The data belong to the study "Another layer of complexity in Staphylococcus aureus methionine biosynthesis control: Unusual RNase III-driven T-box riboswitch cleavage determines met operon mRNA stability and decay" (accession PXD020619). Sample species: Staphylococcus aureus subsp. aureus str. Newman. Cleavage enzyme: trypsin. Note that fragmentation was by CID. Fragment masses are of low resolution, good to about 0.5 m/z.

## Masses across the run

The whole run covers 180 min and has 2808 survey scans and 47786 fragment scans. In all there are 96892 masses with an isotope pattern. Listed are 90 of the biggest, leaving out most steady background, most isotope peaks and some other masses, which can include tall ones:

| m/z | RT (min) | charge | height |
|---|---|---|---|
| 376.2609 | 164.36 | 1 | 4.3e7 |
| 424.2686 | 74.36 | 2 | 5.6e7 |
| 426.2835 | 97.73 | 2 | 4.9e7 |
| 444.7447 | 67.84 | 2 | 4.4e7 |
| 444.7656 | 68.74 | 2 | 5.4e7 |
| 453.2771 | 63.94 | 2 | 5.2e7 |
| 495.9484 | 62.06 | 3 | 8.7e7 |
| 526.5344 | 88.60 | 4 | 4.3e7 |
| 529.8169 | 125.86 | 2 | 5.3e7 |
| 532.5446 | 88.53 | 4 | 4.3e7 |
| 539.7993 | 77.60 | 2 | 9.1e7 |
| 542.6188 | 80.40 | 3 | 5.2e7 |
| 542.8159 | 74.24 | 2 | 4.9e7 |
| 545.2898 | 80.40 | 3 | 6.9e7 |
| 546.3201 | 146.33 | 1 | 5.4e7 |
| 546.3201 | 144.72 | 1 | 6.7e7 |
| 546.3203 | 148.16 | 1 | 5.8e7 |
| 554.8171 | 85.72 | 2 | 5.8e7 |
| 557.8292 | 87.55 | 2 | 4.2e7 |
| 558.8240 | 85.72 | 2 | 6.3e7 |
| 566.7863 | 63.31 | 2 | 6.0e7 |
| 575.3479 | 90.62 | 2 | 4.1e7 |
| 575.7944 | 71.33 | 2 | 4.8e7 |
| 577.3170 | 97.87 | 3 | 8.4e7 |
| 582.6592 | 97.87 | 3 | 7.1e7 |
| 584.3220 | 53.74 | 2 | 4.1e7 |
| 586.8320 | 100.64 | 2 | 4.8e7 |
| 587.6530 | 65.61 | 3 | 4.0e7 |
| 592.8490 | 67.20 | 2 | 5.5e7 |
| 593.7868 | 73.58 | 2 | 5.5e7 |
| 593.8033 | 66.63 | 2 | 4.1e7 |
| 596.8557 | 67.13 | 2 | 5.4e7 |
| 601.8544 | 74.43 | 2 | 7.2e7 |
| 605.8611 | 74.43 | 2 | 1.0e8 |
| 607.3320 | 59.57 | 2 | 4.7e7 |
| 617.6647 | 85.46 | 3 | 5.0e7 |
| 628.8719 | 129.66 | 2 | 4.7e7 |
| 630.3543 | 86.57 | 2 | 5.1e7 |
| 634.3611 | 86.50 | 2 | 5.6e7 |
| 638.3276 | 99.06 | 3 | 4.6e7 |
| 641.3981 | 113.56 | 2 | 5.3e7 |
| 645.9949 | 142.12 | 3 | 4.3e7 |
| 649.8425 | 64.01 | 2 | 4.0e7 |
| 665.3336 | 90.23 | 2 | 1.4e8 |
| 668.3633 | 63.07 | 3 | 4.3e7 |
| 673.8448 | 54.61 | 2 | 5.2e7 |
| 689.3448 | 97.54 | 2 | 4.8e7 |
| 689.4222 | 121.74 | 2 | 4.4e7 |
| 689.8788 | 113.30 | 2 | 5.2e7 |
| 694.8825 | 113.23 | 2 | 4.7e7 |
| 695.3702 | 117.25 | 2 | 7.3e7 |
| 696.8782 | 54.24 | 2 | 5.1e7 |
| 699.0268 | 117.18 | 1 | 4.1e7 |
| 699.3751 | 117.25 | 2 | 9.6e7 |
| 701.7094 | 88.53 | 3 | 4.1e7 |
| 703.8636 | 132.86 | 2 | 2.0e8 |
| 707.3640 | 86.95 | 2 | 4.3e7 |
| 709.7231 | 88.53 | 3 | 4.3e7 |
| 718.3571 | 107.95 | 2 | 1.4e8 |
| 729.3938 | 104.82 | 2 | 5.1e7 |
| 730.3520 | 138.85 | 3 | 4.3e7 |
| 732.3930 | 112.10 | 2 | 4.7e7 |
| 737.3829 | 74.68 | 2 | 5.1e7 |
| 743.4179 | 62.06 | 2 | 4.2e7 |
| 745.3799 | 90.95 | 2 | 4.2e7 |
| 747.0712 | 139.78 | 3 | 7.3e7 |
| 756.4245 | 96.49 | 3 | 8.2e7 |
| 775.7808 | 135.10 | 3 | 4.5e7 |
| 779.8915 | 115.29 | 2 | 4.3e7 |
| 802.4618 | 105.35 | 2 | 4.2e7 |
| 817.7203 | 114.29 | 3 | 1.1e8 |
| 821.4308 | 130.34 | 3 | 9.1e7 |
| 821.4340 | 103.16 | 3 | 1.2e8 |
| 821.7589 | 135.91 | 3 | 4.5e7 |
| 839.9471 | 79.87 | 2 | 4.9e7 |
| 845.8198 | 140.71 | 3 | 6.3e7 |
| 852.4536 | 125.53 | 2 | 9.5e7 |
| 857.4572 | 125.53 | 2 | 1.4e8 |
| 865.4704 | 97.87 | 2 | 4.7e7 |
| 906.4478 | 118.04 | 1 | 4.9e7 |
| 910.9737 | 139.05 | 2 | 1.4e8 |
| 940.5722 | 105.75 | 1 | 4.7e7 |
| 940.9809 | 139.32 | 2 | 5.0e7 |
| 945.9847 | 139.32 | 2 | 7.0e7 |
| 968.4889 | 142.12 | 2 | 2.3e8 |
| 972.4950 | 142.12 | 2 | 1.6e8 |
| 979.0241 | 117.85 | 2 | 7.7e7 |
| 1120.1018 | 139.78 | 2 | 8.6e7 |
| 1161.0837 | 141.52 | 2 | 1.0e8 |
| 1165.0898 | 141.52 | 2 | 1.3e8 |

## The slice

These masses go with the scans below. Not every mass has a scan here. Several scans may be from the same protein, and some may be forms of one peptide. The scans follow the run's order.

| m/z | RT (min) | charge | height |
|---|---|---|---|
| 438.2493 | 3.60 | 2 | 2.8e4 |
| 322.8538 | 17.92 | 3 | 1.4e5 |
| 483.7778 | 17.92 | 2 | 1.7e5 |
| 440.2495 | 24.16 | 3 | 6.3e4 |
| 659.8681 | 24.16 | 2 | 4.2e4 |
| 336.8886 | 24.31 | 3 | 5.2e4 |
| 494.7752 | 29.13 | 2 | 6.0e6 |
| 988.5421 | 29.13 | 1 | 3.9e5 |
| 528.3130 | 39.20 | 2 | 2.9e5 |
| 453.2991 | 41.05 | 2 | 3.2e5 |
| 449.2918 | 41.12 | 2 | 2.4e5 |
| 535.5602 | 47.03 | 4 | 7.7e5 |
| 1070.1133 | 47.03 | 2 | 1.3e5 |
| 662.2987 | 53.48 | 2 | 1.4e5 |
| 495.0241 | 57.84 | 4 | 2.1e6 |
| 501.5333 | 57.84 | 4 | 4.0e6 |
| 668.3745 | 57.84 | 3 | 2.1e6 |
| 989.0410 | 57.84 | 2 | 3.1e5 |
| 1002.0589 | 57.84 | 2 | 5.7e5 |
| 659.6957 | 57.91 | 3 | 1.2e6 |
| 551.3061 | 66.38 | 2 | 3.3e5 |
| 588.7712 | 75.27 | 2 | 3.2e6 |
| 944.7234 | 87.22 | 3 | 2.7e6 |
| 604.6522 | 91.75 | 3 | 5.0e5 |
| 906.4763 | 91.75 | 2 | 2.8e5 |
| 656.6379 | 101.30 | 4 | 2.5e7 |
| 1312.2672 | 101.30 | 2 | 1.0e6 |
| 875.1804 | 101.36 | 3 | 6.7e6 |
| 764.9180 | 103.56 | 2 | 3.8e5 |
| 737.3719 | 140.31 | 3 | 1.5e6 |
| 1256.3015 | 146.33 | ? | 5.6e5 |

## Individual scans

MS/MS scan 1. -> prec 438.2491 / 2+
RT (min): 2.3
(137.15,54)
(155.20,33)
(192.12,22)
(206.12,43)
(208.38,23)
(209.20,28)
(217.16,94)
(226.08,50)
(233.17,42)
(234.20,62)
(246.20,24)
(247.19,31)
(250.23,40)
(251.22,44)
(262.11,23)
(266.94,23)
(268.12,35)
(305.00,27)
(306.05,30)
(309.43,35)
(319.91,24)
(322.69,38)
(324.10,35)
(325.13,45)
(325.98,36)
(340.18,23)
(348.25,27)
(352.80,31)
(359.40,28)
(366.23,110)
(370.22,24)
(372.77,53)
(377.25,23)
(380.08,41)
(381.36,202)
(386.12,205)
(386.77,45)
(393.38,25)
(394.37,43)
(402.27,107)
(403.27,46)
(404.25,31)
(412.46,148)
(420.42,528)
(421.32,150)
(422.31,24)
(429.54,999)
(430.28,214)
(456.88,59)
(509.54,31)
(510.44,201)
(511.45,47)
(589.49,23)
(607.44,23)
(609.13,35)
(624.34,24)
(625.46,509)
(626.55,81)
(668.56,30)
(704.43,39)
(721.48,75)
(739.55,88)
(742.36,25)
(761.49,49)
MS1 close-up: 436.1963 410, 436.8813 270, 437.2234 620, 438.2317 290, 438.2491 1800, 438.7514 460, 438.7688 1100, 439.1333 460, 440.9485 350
Fragment ions: 155.20 is y1 | 340.18 is y3 | 510.44 is y5 | 625.46 is y6 | 761.49 is y7 | 381.36 is y7²⁺ | 251.22 is b2 | 366.23 is b3 | 721.48 is b7 | 137.15 is y1-H2O | 209.20 is y2-NH3 | 607.44 is y6-H2O | 233.17 is b2-H2O | 234.20 is b2-NH3 | 348.25 is b3-H2O | 704.43 is b7-NH3 | 429.54 is precursor-H2O²⁺ | 511.45 is y5 M+1 | 626.55 is y6 M+1
Proposed peptide: NK[Label:13C(6)15N(2)]DGINAK[Label:13C(6)15N(2)] - 0.99

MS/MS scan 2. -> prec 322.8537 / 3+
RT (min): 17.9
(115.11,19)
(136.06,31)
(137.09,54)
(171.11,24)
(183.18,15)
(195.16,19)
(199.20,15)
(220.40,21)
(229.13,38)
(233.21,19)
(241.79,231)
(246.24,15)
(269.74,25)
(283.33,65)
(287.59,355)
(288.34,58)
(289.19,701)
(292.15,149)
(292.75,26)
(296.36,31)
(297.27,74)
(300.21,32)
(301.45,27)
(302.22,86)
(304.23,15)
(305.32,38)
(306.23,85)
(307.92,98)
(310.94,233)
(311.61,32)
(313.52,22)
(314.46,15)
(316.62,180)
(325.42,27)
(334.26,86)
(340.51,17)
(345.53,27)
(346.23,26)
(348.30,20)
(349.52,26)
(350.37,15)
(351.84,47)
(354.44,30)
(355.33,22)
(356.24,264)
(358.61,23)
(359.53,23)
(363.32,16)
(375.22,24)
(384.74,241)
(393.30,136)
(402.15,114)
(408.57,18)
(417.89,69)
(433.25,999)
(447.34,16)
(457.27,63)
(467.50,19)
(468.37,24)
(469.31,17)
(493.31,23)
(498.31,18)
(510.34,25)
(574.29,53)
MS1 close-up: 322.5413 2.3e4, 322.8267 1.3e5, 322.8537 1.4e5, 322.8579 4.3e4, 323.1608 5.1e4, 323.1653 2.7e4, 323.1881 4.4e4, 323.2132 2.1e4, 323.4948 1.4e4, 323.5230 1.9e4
Fragment ions: 356.24 is y3 | 457.27 is y4 | 334.26 is y6²⁺ | 402.15 is y7²⁺ | 300.21 is b2 | 510.34 is b4 | 306.23 is b5²⁺ | 393.30 is y7-H2O²⁺
Proposed peptide: YK[Label:13C(6)15N(2)]PITNGR[Label:13C(6)15N(4)] - 0.95

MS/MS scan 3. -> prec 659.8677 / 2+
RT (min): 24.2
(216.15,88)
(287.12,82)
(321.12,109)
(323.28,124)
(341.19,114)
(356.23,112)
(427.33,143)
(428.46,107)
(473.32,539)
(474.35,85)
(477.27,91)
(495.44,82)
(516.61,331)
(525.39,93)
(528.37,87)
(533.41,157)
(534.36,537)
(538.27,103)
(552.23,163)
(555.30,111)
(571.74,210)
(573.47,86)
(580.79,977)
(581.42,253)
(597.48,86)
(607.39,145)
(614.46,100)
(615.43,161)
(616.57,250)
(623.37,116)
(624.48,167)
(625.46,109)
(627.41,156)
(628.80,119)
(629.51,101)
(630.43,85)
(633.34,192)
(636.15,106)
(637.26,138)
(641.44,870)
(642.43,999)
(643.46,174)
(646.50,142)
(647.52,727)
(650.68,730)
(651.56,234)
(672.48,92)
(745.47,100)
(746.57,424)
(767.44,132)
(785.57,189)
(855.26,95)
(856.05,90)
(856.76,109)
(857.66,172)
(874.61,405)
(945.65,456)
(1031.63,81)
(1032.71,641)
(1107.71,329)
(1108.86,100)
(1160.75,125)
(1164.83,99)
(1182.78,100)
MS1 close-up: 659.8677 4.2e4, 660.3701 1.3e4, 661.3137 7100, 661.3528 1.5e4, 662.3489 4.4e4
Fragment ions: 341.19 is y3 | 477.27 is y4 | 534.36 is y5 | 647.52 is y6 | 746.57 is y7 | 874.61 is y8 | 945.65 is y9 | 473.32 is y9²⁺ | 1032.71 is y10 | 1160.75 is y12 | 580.79 is y12²⁺ | 616.57 is y13²⁺ | 216.15 is b3 | 287.12 is b4 | 573.47 is b7 | 672.48 is b8 | 785.57 is b9 | 1107.71 is b12 | 1164.83 is b13 | 323.28 is y3-H2O | 629.51 is y6-H2O | 356.23 is b5-H2O | 427.33 is b6-H2O | 555.30 is b7-H2O | 767.44 is b9-H2O | 650.68 is precursor-H2O²⁺ | 1108.86 is b12 M+1
Proposed peptide: SAGASAQVLGK[Label:13C(6)15N(2)]EGK[Label:13C(6)15N(2)] - 0.99

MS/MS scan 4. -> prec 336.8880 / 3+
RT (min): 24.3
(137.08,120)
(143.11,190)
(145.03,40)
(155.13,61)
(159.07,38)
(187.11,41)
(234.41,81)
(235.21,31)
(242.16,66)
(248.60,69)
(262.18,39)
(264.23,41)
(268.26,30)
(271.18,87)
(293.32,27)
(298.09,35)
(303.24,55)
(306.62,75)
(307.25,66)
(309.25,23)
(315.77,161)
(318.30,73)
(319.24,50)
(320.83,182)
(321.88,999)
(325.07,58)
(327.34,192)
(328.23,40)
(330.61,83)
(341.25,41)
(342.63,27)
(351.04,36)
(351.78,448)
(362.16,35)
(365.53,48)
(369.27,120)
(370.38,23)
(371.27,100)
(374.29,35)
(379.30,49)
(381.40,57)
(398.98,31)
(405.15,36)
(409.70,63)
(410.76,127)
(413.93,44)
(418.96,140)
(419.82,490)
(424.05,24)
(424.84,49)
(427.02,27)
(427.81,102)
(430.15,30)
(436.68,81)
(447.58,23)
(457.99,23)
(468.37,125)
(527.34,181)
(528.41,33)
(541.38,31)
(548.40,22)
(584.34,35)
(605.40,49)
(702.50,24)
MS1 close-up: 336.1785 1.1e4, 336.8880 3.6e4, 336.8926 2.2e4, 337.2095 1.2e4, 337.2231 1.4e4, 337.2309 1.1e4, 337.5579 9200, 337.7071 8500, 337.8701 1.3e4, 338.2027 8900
Fragment ions: 155.13 is y1 | 369.27 is y3 | 468.37 is y4 | 605.40 is y5 | 541.38 is b4 | 271.18 is b4²⁺ | 320.83 is b5²⁺ | 427.81 is b7²⁺ | 137.08 is y1-H2O | 418.96 is b7-H2O²⁺ | 371.27 is y6²⁺ or b6²⁺ | 370.38 is y3 M+1
Proposed peptide: R[Label:13C(6)15N(4)]TK[Label:13C(6)15N(2)]HVTIK[Label:13C(6)15N(2)] - 0.98

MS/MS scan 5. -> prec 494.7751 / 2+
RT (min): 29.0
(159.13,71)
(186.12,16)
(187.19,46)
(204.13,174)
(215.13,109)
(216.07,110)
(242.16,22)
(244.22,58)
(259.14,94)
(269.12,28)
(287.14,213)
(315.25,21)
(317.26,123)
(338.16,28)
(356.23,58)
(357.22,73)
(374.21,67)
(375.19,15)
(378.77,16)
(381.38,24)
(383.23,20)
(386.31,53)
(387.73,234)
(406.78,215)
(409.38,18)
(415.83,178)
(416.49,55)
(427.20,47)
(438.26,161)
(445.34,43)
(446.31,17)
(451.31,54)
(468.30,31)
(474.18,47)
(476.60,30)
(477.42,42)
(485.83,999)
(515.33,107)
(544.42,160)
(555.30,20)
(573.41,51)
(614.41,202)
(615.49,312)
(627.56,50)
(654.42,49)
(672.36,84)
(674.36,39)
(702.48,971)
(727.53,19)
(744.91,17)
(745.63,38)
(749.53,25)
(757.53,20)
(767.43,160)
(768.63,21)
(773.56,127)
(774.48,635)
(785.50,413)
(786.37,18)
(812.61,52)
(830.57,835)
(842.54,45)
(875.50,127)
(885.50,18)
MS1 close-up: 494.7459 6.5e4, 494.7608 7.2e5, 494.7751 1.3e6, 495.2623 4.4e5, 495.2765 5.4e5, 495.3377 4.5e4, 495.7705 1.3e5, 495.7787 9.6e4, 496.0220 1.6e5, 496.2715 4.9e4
Compared with scan 3, the neutral mass is about 330.19 Da lighter. Recurring here: scan 3's b3, b4, b7, b8 and b9. Shifted by that mass: scan 3's y5 to 204.13 (y2 here), y6 to 317.26 (y3 here), y8 to 544.42 (y5 here), y9 to 615.49 (y6 here), y10 to 702.48 (y7 here).
Fragment ions: 204.13 is y2 | 317.26 is y3 | 544.42 is y5 | 615.49 is y6 | 702.48 is y7 | 773.56 is y8 | 830.57 is y9 | 415.83 is y9²⁺ | 451.31 is y10²⁺ | 159.13 is b2 | 216.07 is b3 | 287.14 is b4 | 374.21 is b5 | 445.34 is b6 | 573.41 is b7 | 672.36 is b8 | 785.50 is b9 | 842.54 is b10 | 187.19 is y2-NH3 | 812.61 is y9-H2O | 406.78 is y9-H2O²⁺ | 269.12 is b4-H2O | 356.23 is b5-H2O | 427.20 is b6-H2O | 555.30 is b7-H2O | 654.42 is b8-H2O | 767.43 is b9-H2O | 259.14 is a4 | 485.83 is precursor-H2O²⁺ | 375.19 is b5 M+1 | 446.31 is b6 M+1 | 786.37 is b9 M+1
Proposed peptide: SAGASAQVLGK - 0.99

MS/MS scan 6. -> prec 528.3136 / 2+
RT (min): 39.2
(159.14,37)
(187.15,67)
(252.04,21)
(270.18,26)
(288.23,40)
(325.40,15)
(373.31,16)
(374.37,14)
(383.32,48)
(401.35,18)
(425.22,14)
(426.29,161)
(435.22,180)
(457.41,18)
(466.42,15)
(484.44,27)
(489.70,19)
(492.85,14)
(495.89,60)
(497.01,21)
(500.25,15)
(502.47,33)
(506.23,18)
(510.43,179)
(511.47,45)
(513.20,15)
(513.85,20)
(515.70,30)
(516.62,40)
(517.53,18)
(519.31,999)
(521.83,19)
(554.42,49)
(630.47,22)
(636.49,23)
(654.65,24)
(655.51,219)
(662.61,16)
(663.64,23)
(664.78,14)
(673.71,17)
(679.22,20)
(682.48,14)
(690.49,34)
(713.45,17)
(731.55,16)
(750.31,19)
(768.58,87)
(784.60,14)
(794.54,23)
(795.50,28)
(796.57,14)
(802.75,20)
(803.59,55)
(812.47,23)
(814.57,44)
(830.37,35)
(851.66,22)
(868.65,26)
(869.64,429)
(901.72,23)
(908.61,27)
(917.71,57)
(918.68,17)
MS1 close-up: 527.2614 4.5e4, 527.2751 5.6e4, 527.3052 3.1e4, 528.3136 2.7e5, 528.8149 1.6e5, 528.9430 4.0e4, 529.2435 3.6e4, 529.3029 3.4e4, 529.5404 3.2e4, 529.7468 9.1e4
Fragment ions: 426.29 is y4 | 554.42 is y5 | 655.51 is y6 | 768.58 is y7 | 869.64 is y8 | 435.22 is y8²⁺ | 187.15 is b2 | 288.23 is b3 | 502.47 is b5 | 630.47 is b6 | 901.72 is b9 | 851.66 is y8-H2O | 270.18 is b3-H2O | 383.32 is b4-H2O | 484.44 is b5-H2O | 812.47 is b8-H2O | 159.14 is a2 | 519.31 is precursor-H2O²⁺
Proposed peptide: SVTLTQTVAK[Label:13C(6)15N(2)] - 0.99

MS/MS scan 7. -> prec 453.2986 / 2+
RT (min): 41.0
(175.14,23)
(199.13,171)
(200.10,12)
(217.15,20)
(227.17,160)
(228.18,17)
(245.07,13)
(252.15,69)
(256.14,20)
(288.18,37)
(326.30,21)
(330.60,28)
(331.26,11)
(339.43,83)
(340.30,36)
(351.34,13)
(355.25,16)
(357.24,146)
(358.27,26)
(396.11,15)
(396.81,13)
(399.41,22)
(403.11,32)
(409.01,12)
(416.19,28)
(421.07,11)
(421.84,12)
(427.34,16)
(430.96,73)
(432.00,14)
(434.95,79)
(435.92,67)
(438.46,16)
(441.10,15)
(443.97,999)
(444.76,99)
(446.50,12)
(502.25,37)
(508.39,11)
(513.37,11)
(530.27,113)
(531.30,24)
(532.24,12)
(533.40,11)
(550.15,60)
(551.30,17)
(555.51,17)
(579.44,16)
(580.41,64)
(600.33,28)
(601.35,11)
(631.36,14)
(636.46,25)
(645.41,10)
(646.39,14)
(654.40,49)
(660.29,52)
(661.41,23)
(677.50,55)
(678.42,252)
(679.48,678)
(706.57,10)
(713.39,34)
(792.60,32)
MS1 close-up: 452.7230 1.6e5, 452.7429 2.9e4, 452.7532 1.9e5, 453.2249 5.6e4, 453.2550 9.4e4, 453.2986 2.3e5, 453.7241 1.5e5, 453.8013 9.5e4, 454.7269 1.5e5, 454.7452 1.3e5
Fragment ions: 252.15 is y2 | 580.41 is y5 | 679.48 is y6 | 792.60 is y7 | 227.17 is b2 | 326.30 is b3 | 654.40 is b6 | 636.46 is b6-H2O | 199.13 is a2 | 443.97 is precursor-H2O²⁺
Proposed peptide: IIVQTVPK[Label:13C(6)15N(2)] - 0.95

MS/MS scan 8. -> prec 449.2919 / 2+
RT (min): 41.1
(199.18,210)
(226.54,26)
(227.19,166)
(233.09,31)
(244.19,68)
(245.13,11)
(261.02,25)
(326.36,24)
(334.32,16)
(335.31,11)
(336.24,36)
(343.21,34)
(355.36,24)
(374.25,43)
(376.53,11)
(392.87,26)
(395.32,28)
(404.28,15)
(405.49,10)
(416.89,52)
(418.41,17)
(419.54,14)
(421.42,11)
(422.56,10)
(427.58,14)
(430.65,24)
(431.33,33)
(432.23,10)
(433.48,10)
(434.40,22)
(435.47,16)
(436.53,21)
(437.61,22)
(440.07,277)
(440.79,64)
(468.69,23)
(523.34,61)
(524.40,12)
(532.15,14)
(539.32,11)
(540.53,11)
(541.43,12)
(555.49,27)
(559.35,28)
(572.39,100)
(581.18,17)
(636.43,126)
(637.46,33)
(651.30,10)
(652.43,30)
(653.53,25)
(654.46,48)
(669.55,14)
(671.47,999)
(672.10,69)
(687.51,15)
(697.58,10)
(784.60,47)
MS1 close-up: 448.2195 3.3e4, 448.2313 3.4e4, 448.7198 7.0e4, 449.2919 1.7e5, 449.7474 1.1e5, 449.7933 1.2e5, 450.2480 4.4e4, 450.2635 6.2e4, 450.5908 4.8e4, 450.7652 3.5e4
Against scan 7, the neutral mass is about 8.01 Da lighter. Recurring here: that scan's b2 and b3. Moved by the same mass: that scan's y2 to 244.19, y5 to 572.39, y6 to 671.47, y7 to 784.60.
Fragment ions: 244.19 is y2 | 343.21 is y3 | 572.39 is y5 | 671.47 is y6 | 336.24 is y6²⁺ | 784.60 is y7 | 392.87 is y7²⁺ | 227.19 is b2 | 326.36 is b3 | 555.49 is b5 | 636.43 is b6-H2O | 199.18 is a2 | 440.07 is precursor-H2O²⁺
Proposed peptide: IIVQTVPK - 0.95

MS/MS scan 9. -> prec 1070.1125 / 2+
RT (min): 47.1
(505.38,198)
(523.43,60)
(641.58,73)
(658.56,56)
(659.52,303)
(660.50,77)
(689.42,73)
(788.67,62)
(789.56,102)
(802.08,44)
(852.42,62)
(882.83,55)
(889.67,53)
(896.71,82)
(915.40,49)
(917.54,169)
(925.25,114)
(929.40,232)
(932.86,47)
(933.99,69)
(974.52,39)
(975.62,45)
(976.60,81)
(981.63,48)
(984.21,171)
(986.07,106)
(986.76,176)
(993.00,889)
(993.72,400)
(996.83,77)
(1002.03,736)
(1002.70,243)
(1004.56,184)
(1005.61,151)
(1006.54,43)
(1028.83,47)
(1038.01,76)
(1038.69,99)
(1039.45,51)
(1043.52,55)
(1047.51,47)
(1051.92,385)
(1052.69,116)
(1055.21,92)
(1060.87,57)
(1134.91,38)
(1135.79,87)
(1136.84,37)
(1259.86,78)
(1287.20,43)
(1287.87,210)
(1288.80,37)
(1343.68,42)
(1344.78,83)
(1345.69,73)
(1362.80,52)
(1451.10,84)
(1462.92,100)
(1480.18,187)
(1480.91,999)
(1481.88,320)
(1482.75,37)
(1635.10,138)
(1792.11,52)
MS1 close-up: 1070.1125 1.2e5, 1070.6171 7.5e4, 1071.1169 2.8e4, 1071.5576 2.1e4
Fragment ions: 659.52 is y6 | 1038.69 is y9 | 1135.79 is y10 | 1635.10 is y15 | 986.07 is y18²⁺ | 505.38 is b5 | 689.42 is b7 | 917.54 is b9 | 1004.56 is b10 | 1287.87 is b12 | 1344.78 is b13 | 1480.91 is b14 | 789.56 is b15²⁺ | 1792.11 is b17 | 896.71 is b17²⁺ | 925.25 is b18²⁺ | 993.00 is b19²⁺ | 641.58 is y6-H2O | 1462.92 is b14-H2O | 889.67 is a9 | 976.60 is a10 | 660.50 is y6 M+1 | 1136.84 is y10 M+1 | 1288.80 is b12 M+1 | 1345.69 is b13 M+1 | 1481.88 is b14 M+1
Proposed peptide: APIGR[Label:13C(6)15N(4)]PSPMSPWGK[Label:13C(6)15N(2)]PTLGK[Label:13C(6)15N(2)]K[Label:13C(6)15N(2)] - 0.99

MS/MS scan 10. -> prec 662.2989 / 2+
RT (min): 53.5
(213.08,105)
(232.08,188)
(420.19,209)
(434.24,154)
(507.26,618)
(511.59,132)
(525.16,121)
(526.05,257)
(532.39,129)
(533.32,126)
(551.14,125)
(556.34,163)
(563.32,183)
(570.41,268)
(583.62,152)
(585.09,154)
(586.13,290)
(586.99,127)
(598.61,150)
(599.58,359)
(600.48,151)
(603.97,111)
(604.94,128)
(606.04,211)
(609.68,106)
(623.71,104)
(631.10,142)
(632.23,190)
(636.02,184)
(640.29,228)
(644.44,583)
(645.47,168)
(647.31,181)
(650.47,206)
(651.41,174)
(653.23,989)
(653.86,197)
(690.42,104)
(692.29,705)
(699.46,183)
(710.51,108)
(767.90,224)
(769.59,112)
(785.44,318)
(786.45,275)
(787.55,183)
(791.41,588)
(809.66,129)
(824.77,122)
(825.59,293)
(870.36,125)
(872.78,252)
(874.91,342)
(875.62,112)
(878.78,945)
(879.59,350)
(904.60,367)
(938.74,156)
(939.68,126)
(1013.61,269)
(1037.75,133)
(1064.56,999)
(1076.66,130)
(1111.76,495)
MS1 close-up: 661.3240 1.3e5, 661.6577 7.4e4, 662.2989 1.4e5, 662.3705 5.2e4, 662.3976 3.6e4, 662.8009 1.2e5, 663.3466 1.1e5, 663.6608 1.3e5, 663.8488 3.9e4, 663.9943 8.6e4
Fragment ions: 434.24 is y4 | 563.32 is y5 | 692.29 is y6 | 791.41 is y7 | 904.60 is y8 | 1064.56 is y9 | 420.19 is b3 | 533.32 is b4 | 232.08 is a2 | 653.23 is precursor-H2O²⁺
Proposed peptide: C[Carbamidomethyl]VC[Carbamidomethyl]LVEETADK - 0.99

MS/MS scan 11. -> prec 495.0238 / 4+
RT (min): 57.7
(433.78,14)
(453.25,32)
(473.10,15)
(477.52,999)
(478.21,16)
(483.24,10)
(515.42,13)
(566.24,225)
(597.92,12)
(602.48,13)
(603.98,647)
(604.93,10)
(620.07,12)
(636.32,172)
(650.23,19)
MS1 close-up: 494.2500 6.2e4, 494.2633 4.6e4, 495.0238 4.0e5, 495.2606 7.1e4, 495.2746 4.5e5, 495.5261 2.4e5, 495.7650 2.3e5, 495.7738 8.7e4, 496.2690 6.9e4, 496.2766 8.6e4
Fragment ions: 566.24 is y16³⁺ | 603.98 is y17³⁺ | 636.32 is y18³⁺
Proposed peptide: APIGRPSPMSPWGKPTLGK - 0.90

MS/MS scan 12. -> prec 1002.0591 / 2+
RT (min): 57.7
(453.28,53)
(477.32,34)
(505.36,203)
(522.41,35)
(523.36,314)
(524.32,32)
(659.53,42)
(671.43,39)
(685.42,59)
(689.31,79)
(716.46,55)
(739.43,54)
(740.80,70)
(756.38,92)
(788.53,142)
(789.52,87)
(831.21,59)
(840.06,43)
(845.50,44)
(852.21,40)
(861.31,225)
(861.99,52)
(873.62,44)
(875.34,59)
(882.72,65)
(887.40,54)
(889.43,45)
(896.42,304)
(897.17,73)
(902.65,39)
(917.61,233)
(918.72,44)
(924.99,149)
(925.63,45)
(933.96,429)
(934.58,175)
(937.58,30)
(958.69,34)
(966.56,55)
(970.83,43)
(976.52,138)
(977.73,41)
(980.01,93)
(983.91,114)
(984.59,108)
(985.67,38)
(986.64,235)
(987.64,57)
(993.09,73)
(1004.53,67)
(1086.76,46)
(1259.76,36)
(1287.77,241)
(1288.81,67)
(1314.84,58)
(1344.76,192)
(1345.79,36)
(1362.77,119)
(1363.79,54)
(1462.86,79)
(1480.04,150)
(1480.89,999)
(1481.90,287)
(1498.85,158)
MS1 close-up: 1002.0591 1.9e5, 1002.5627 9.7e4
Compared with scan 9, the neutral mass is about 136.11 Da lighter. Shared peaks include that scan's b7, b9, b10, b12, b13, b14, b17²⁺ and b18²⁺. Shifted by that mass: that scan's y6 to 523.36 (y5 here), y9 to 902.65 (y8 here), y15 to 1498.85 (y14 here).
Fragment ions: 523.36 is y5 | 659.53 is y6 | 716.46 is y7 | 902.65 is y8 | 1086.76 is y10 | 1314.84 is y12 | 1498.85 is y14 | 966.56 is y18²⁺ | 505.36 is b5 | 689.31 is b7 | 917.61 is b9 | 1004.53 is b10 | 1287.77 is b12 | 1344.76 is b13 | 1480.89 is b14 | 896.42 is b17²⁺ | 924.99 is b18²⁺ | 671.43 is b7-H2O | 986.64 is b10-H2O | 1462.86 is b14-H2O | 477.32 is a5 | 1259.76 is a12 | 993.09 is precursor-H2O²⁺ | 524.32 is y5 M+1 | 918.72 is b9 M+1 | 1288.81 is b12 M+1 | 1345.79 is b13 M+1 | 1481.90 is b14 M+1
Proposed peptide: APIGR[Label:13C(6)15N(4)]PSPMSPWGK[Label:13C(6)15N(2)]PTLGK[Label:13C(6)15N(2)] - 0.99

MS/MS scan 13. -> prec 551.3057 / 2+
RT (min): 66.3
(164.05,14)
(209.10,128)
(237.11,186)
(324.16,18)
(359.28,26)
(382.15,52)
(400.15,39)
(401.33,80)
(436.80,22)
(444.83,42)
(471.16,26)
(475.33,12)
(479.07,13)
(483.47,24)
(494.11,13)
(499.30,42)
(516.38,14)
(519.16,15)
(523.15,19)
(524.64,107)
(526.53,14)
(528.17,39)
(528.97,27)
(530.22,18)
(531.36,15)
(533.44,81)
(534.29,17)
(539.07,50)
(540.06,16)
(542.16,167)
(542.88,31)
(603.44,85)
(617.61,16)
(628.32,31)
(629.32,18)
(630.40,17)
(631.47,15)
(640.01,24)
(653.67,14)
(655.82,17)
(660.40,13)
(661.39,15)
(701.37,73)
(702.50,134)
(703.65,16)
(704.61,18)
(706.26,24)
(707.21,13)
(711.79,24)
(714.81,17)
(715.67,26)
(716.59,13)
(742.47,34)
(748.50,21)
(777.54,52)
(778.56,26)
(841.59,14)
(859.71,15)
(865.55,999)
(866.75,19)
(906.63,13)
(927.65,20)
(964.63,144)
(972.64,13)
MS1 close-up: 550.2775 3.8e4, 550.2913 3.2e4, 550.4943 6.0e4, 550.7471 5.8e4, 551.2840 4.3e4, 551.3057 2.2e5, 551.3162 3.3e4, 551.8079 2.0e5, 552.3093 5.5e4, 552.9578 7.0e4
Fragment ions: 401.33 is y3 | 603.44 is y5 | 702.50 is y6 | 865.55 is y7 | 964.63 is y8 | 237.11 is b2 | 400.15 is b3 | 701.37 is b6 | 382.15 is b3-H2O | 209.10 is a2 | 542.16 is precursor-H2O²⁺ | 703.65 is y6 M+1 | 866.75 is y7 M+1
Proposed peptide: HVYVSDLLR - 0.99

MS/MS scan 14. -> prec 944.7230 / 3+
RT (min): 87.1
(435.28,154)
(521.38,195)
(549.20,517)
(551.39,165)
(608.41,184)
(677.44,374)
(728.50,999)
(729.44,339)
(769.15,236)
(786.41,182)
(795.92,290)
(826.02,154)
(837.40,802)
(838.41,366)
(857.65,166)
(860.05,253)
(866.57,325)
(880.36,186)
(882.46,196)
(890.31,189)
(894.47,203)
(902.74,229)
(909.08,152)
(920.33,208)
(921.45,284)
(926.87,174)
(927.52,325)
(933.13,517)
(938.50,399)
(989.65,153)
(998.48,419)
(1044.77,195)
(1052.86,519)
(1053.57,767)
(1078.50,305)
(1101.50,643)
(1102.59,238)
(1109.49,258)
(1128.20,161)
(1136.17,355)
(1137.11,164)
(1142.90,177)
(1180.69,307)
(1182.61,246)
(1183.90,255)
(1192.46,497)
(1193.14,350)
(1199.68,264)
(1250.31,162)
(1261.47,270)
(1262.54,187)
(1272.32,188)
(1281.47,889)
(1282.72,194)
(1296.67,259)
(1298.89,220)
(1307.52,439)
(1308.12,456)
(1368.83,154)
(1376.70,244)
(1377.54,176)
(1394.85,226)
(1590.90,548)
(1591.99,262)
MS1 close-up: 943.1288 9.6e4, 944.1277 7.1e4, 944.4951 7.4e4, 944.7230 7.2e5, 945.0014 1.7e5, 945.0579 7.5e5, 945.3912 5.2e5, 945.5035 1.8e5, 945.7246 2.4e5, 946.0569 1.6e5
Fragment ions: 435.28 is y3 | 549.20 is y4 | 677.44 is y5 | 837.40 is y6 | 1101.50 is y8 | 551.39 is y8²⁺ | 1261.47 is y9 | 1376.70 is y10 | 769.15 is y11²⁺ | 826.02 is y12²⁺ | 890.31 is y13²⁺ | 1052.86 is y16²⁺ | 1136.17 is y17²⁺ | 1192.46 is y18²⁺ | 1250.31 is y19²⁺ | 1307.52 is y20²⁺ | 728.50 is b6 | 1053.57 is b9 | 1182.61 is b10 | 1296.67 is b11 | 786.41 is b13²⁺ | 866.57 is b14²⁺ | 998.48 is b16²⁺ | 1078.50 is b17²⁺ | 1142.90 is b18²⁺ | 1199.68 is b19²⁺ | 1281.47 is b20²⁺ | 989.65 is b16-H2O²⁺ | 921.45 is y7-NH3 or b8-NH3 | 938.50 is b8 or y7 | 729.44 is b6 M+1 | 838.41 is y6 M+1 | 1102.59 is y8 M+1 | 1262.54 is y9 M+1 | 1377.54 is y10 M+1
Proposed peptide: FADDLR[Label:13C(6)15N(4)]PLDENC[Carbamidomethyl]DC[Carbamidomethyl]YTC[Carbamidomethyl]QNYSR[Label:13C(6)15N(4)] - 0.99

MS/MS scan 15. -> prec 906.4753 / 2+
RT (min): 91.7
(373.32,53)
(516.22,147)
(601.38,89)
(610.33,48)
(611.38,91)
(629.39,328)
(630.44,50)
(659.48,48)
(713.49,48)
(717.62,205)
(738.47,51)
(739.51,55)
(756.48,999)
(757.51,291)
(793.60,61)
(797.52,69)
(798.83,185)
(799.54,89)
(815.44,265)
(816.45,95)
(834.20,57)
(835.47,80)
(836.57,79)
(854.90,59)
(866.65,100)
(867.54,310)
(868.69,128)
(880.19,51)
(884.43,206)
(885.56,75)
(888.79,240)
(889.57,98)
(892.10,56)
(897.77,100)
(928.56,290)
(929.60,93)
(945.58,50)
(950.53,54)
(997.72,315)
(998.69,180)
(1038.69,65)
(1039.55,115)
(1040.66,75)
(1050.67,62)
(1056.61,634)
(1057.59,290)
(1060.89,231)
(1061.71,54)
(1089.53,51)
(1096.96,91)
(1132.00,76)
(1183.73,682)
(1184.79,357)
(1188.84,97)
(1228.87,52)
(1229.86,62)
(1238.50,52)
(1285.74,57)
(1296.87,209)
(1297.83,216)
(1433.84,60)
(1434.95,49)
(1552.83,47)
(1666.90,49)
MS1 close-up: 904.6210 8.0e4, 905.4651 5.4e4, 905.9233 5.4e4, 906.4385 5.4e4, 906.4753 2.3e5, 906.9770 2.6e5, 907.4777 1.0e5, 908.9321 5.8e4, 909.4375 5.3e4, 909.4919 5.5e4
Fragment ions: 373.32 is y3 | 659.48 is y6 | 756.48 is y7 | 884.43 is y8 | 997.72 is y9 | 1183.73 is y10 | 1296.87 is y11 | 1433.84 is y12 | 717.62 is y12²⁺ | 516.22 is b4 | 629.39 is b5 | 815.44 is b6 | 928.56 is b7 | 1056.61 is b8 | 1552.83 is b13 | 738.47 is y7-H2O | 739.51 is y7-NH3 | 867.54 is y8-NH3 | 611.38 is b5-H2O | 797.52 is b6-H2O | 1038.69 is b8-H2O | 1039.55 is b8-NH3 | 601.38 is a5 | 897.77 is precursor-H2O²⁺ | 630.44 is b5 M+1 | 757.51 is y7 M+1 | 816.45 is b6 M+1 | 868.69 is y8-NH3 M+1 | 885.56 is y8 M+1 | 929.60 is b7 M+1 | 998.69 is y9 M+1 | 1040.66 is b8-NH3 M+1 | 1057.59 is b8 M+1 | 1184.79 is y10 M+1 | 1434.95 is y12 M+1
Proposed peptide: NTYHLWLQPGNDIIK - 0.99

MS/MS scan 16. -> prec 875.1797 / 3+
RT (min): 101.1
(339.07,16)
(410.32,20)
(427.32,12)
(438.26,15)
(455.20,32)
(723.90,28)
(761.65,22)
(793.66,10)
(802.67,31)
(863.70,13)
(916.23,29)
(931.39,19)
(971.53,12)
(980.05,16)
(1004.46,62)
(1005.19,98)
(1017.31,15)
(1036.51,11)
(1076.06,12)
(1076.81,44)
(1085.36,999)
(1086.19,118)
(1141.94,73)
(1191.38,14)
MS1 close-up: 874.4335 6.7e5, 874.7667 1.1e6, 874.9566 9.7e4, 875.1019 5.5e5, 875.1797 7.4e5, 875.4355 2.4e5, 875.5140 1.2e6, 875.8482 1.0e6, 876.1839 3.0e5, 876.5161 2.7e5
Fragment ions: 802.67 is y15²⁺ | 916.23 is y17²⁺ | 1085.36 is y20²⁺ | 723.90 is y20³⁺ | 1141.94 is y21²⁺ | 761.65 is y21³⁺ | 455.20 is b5
Proposed peptide: VGNALPLQNIPVGTVVHNIELK[Label:13C(6)15N(2)]PGK[Label:13C(6)15N(2)] - 0.90

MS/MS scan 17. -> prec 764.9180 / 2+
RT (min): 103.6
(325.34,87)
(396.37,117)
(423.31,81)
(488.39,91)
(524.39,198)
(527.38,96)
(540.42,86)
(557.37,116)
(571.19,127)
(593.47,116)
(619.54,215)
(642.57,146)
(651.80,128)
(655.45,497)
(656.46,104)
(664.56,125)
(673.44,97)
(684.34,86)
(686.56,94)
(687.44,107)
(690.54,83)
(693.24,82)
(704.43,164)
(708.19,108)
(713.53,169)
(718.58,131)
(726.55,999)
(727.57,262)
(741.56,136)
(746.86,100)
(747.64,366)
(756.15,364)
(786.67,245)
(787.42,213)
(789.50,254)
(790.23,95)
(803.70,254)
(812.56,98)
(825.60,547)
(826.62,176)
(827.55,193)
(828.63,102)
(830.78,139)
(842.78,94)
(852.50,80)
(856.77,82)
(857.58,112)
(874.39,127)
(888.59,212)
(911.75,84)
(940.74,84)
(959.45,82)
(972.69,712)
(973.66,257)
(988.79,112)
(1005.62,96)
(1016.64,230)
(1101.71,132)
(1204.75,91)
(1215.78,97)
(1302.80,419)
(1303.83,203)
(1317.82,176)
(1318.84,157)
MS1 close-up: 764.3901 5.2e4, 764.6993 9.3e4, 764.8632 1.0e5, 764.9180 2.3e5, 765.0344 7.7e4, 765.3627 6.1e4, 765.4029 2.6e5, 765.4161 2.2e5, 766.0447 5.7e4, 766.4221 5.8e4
Fragment ions: 325.34 is y3 | 396.37 is y4 | 524.39 is y5 | 655.45 is y6 | 726.55 is y7 | 825.60 is y8 | 972.69 is y9 | 1101.71 is y10 | 1215.78 is y11 | 1302.80 is y12 | 557.37 is b5 | 704.43 is b6 | 1005.62 is b9 | 1204.75 is b11 | 1317.82 is b12 | 540.42 is b5-NH3 | 686.56 is b6-H2O | 687.44 is b6-NH3 | 857.58 is b8-NH3 | 756.15 is precursor-H2O²⁺ | 656.46 is y6 M+1 | 727.57 is y7 M+1 | 826.62 is y8 M+1 | 973.66 is y9 M+1 | 1303.83 is y12 M+1 | 1318.84 is b12 M+1
Proposed peptide: LLSNEFVAMQALGK[Label:13C(6)15N(2)] - 0.99

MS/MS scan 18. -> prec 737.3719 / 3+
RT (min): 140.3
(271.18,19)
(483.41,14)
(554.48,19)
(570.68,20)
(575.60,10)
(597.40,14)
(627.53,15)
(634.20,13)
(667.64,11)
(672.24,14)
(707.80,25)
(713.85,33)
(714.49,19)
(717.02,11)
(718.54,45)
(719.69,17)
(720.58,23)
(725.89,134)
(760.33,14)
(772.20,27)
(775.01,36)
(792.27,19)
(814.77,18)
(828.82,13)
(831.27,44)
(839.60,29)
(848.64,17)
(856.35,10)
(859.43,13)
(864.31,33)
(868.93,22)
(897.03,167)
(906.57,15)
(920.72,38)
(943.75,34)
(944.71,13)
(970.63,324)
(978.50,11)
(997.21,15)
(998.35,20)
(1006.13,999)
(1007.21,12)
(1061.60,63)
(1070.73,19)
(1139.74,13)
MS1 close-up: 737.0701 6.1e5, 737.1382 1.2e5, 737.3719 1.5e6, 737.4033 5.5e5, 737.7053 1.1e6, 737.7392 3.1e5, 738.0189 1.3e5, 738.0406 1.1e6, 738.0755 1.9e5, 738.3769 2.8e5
Fragment ions: 718.54 is y13²⁺ | 775.01 is y14²⁺ | 839.60 is y15²⁺ | 897.03 is y16²⁺ | 970.63 is y17²⁺ | 1006.13 is y18²⁺ | 713.85 is y19³⁺
Proposed peptide: AQAFDEILEGMTNAIQHSVK[Label:13C(6)15N(2)] - 0.90

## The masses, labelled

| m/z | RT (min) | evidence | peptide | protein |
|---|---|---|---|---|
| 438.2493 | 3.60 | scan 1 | NK[Label:13C(6)15N(2)]DGINAK[Label:13C(6)15N(2)] | rplB |
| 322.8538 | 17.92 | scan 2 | YK[Label:13C(6)15N(2)]PITNGR[Label:13C(6)15N(4)] | rplB |
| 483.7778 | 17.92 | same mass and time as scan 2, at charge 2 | YK[Label:13C(6)15N(2)]PITNGR[Label:13C(6)15N(4)] | rplB |
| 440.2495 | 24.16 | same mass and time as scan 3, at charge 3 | SAGASAQVLGK[Label:13C(6)15N(2)]EGK[Label:13C(6)15N(2)] | rplB |
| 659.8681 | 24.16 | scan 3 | SAGASAQVLGK[Label:13C(6)15N(2)]EGK[Label:13C(6)15N(2)] | rplB |
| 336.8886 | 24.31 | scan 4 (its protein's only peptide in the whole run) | R[Label:13C(6)15N(4)]TK[Label:13C(6)15N(2)]HVTIK[Label:13C(6)15N(2)] | Uncharacterized protein (A0A9P2YZR9) (rests on one peptide) |
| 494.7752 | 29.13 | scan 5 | SAGASAQVLGK | rplB |
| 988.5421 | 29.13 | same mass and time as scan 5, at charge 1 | SAGASAQVLGK | rplB |
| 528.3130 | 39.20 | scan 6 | SVTLTQTVAK[Label:13C(6)15N(2)] | NWMN_0494 (or a close relative) |
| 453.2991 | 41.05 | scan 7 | IIVQTVPK[Label:13C(6)15N(2)] | NWMN_0494 (or a close relative) |
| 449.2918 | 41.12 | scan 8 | IIVQTVPK | NWMN_0494 (or a close relative) |
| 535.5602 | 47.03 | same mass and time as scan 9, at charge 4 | APIGR[Label:13C(6)15N(4)]PSPMSPWGK[Label:13C(6)15N(2)]PTLGK[Label:13C(6)15N(2)]K[Label:13C(6)15N(2)] | rplB |
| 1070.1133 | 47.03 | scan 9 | APIGR[Label:13C(6)15N(4)]PSPMSPWGK[Label:13C(6)15N(2)]PTLGK[Label:13C(6)15N(2)]K[Label:13C(6)15N(2)] | rplB |
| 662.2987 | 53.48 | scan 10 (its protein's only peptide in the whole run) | C[Carbamidomethyl]VC[Carbamidomethyl]LVEETADK | MutT domain containing protein (A0A0H3KEH0) (rests on one peptide) |
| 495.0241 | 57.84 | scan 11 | APIGRPSPMSPWGKPTLGK | rplB |
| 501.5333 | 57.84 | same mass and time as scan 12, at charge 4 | APIGR[Label:13C(6)15N(4)]PSPMSPWGK[Label:13C(6)15N(2)]PTLGK[Label:13C(6)15N(2)] | rplB |
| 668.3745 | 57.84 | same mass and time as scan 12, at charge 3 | APIGR[Label:13C(6)15N(4)]PSPMSPWGK[Label:13C(6)15N(2)]PTLGK[Label:13C(6)15N(2)] | rplB |
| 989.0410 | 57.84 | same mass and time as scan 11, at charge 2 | APIGRPSPMSPWGKPTLGK | rplB |
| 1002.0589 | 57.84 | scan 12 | APIGR[Label:13C(6)15N(4)]PSPMSPWGK[Label:13C(6)15N(2)]PTLGK[Label:13C(6)15N(2)] | rplB |
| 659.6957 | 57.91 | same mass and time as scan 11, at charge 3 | APIGRPSPMSPWGKPTLGK | rplB |
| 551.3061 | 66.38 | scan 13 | HVYVSDLLR | phosphoglycerate mutase (2,3-diphosphoglycerate-dependent) (A0A0H3K6X8) |
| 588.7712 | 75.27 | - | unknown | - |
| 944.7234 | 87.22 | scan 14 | FADDLR[Label:13C(6)15N(4)]PLDENC[Carbamidomethyl]DC[Carbamidomethyl]YTC[Carbamidomethyl]QNYSR[Label:13C(6)15N(4)] | tgt |
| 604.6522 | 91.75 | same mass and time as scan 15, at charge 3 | NTYHLWLQPGNDIIK | tgt |
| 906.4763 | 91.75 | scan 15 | NTYHLWLQPGNDIIK | tgt |
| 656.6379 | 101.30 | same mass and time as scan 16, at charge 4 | VGNALPLQNIPVGTVVHNIELK[Label:13C(6)15N(2)]PGK[Label:13C(6)15N(2)] | rplB |
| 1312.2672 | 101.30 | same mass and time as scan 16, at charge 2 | VGNALPLQNIPVGTVVHNIELK[Label:13C(6)15N(2)]PGK[Label:13C(6)15N(2)] | rplB |
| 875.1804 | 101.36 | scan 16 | VGNALPLQNIPVGTVVHNIELK[Label:13C(6)15N(2)]PGK[Label:13C(6)15N(2)] | rplB |
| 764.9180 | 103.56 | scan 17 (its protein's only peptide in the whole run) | LLSNEFVAMQALGK[Label:13C(6)15N(2)] | nupC (rests on one peptide) |
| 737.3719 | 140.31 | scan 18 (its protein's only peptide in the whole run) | AQAFDEILEGMTNAIQHSVK[Label:13C(6)15N(2)] | Uncharacterized protein (A0A0H3K9J7) (rests on one peptide) |
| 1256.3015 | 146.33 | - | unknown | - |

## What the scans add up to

- Scans 1, 2, 3, 5, 9, 11, 12 and 16: 7 peptides of Large ribosomal subunit protein uL2 (rplB, A6QJ89). These scans cover residues 6-13, 70-77, 126-150, 157-170 and 239-258 of its 277 residues.
- Scans 6, 7 and 8: 2 peptides of Putative TrmH family tRNA/rRNA methyltransferase (NWMN_0494, Q9AGT0). These scans cover residues 48-55 and 131-140 of its 248 residues. Each could also come from a close relative.
- Scans 14 and 15: 2 peptides of Queuine tRNA-ribosyltransferase (tgt, A6QHI1). These scans cover residues 62-76 and 295-316 of its 379 residues.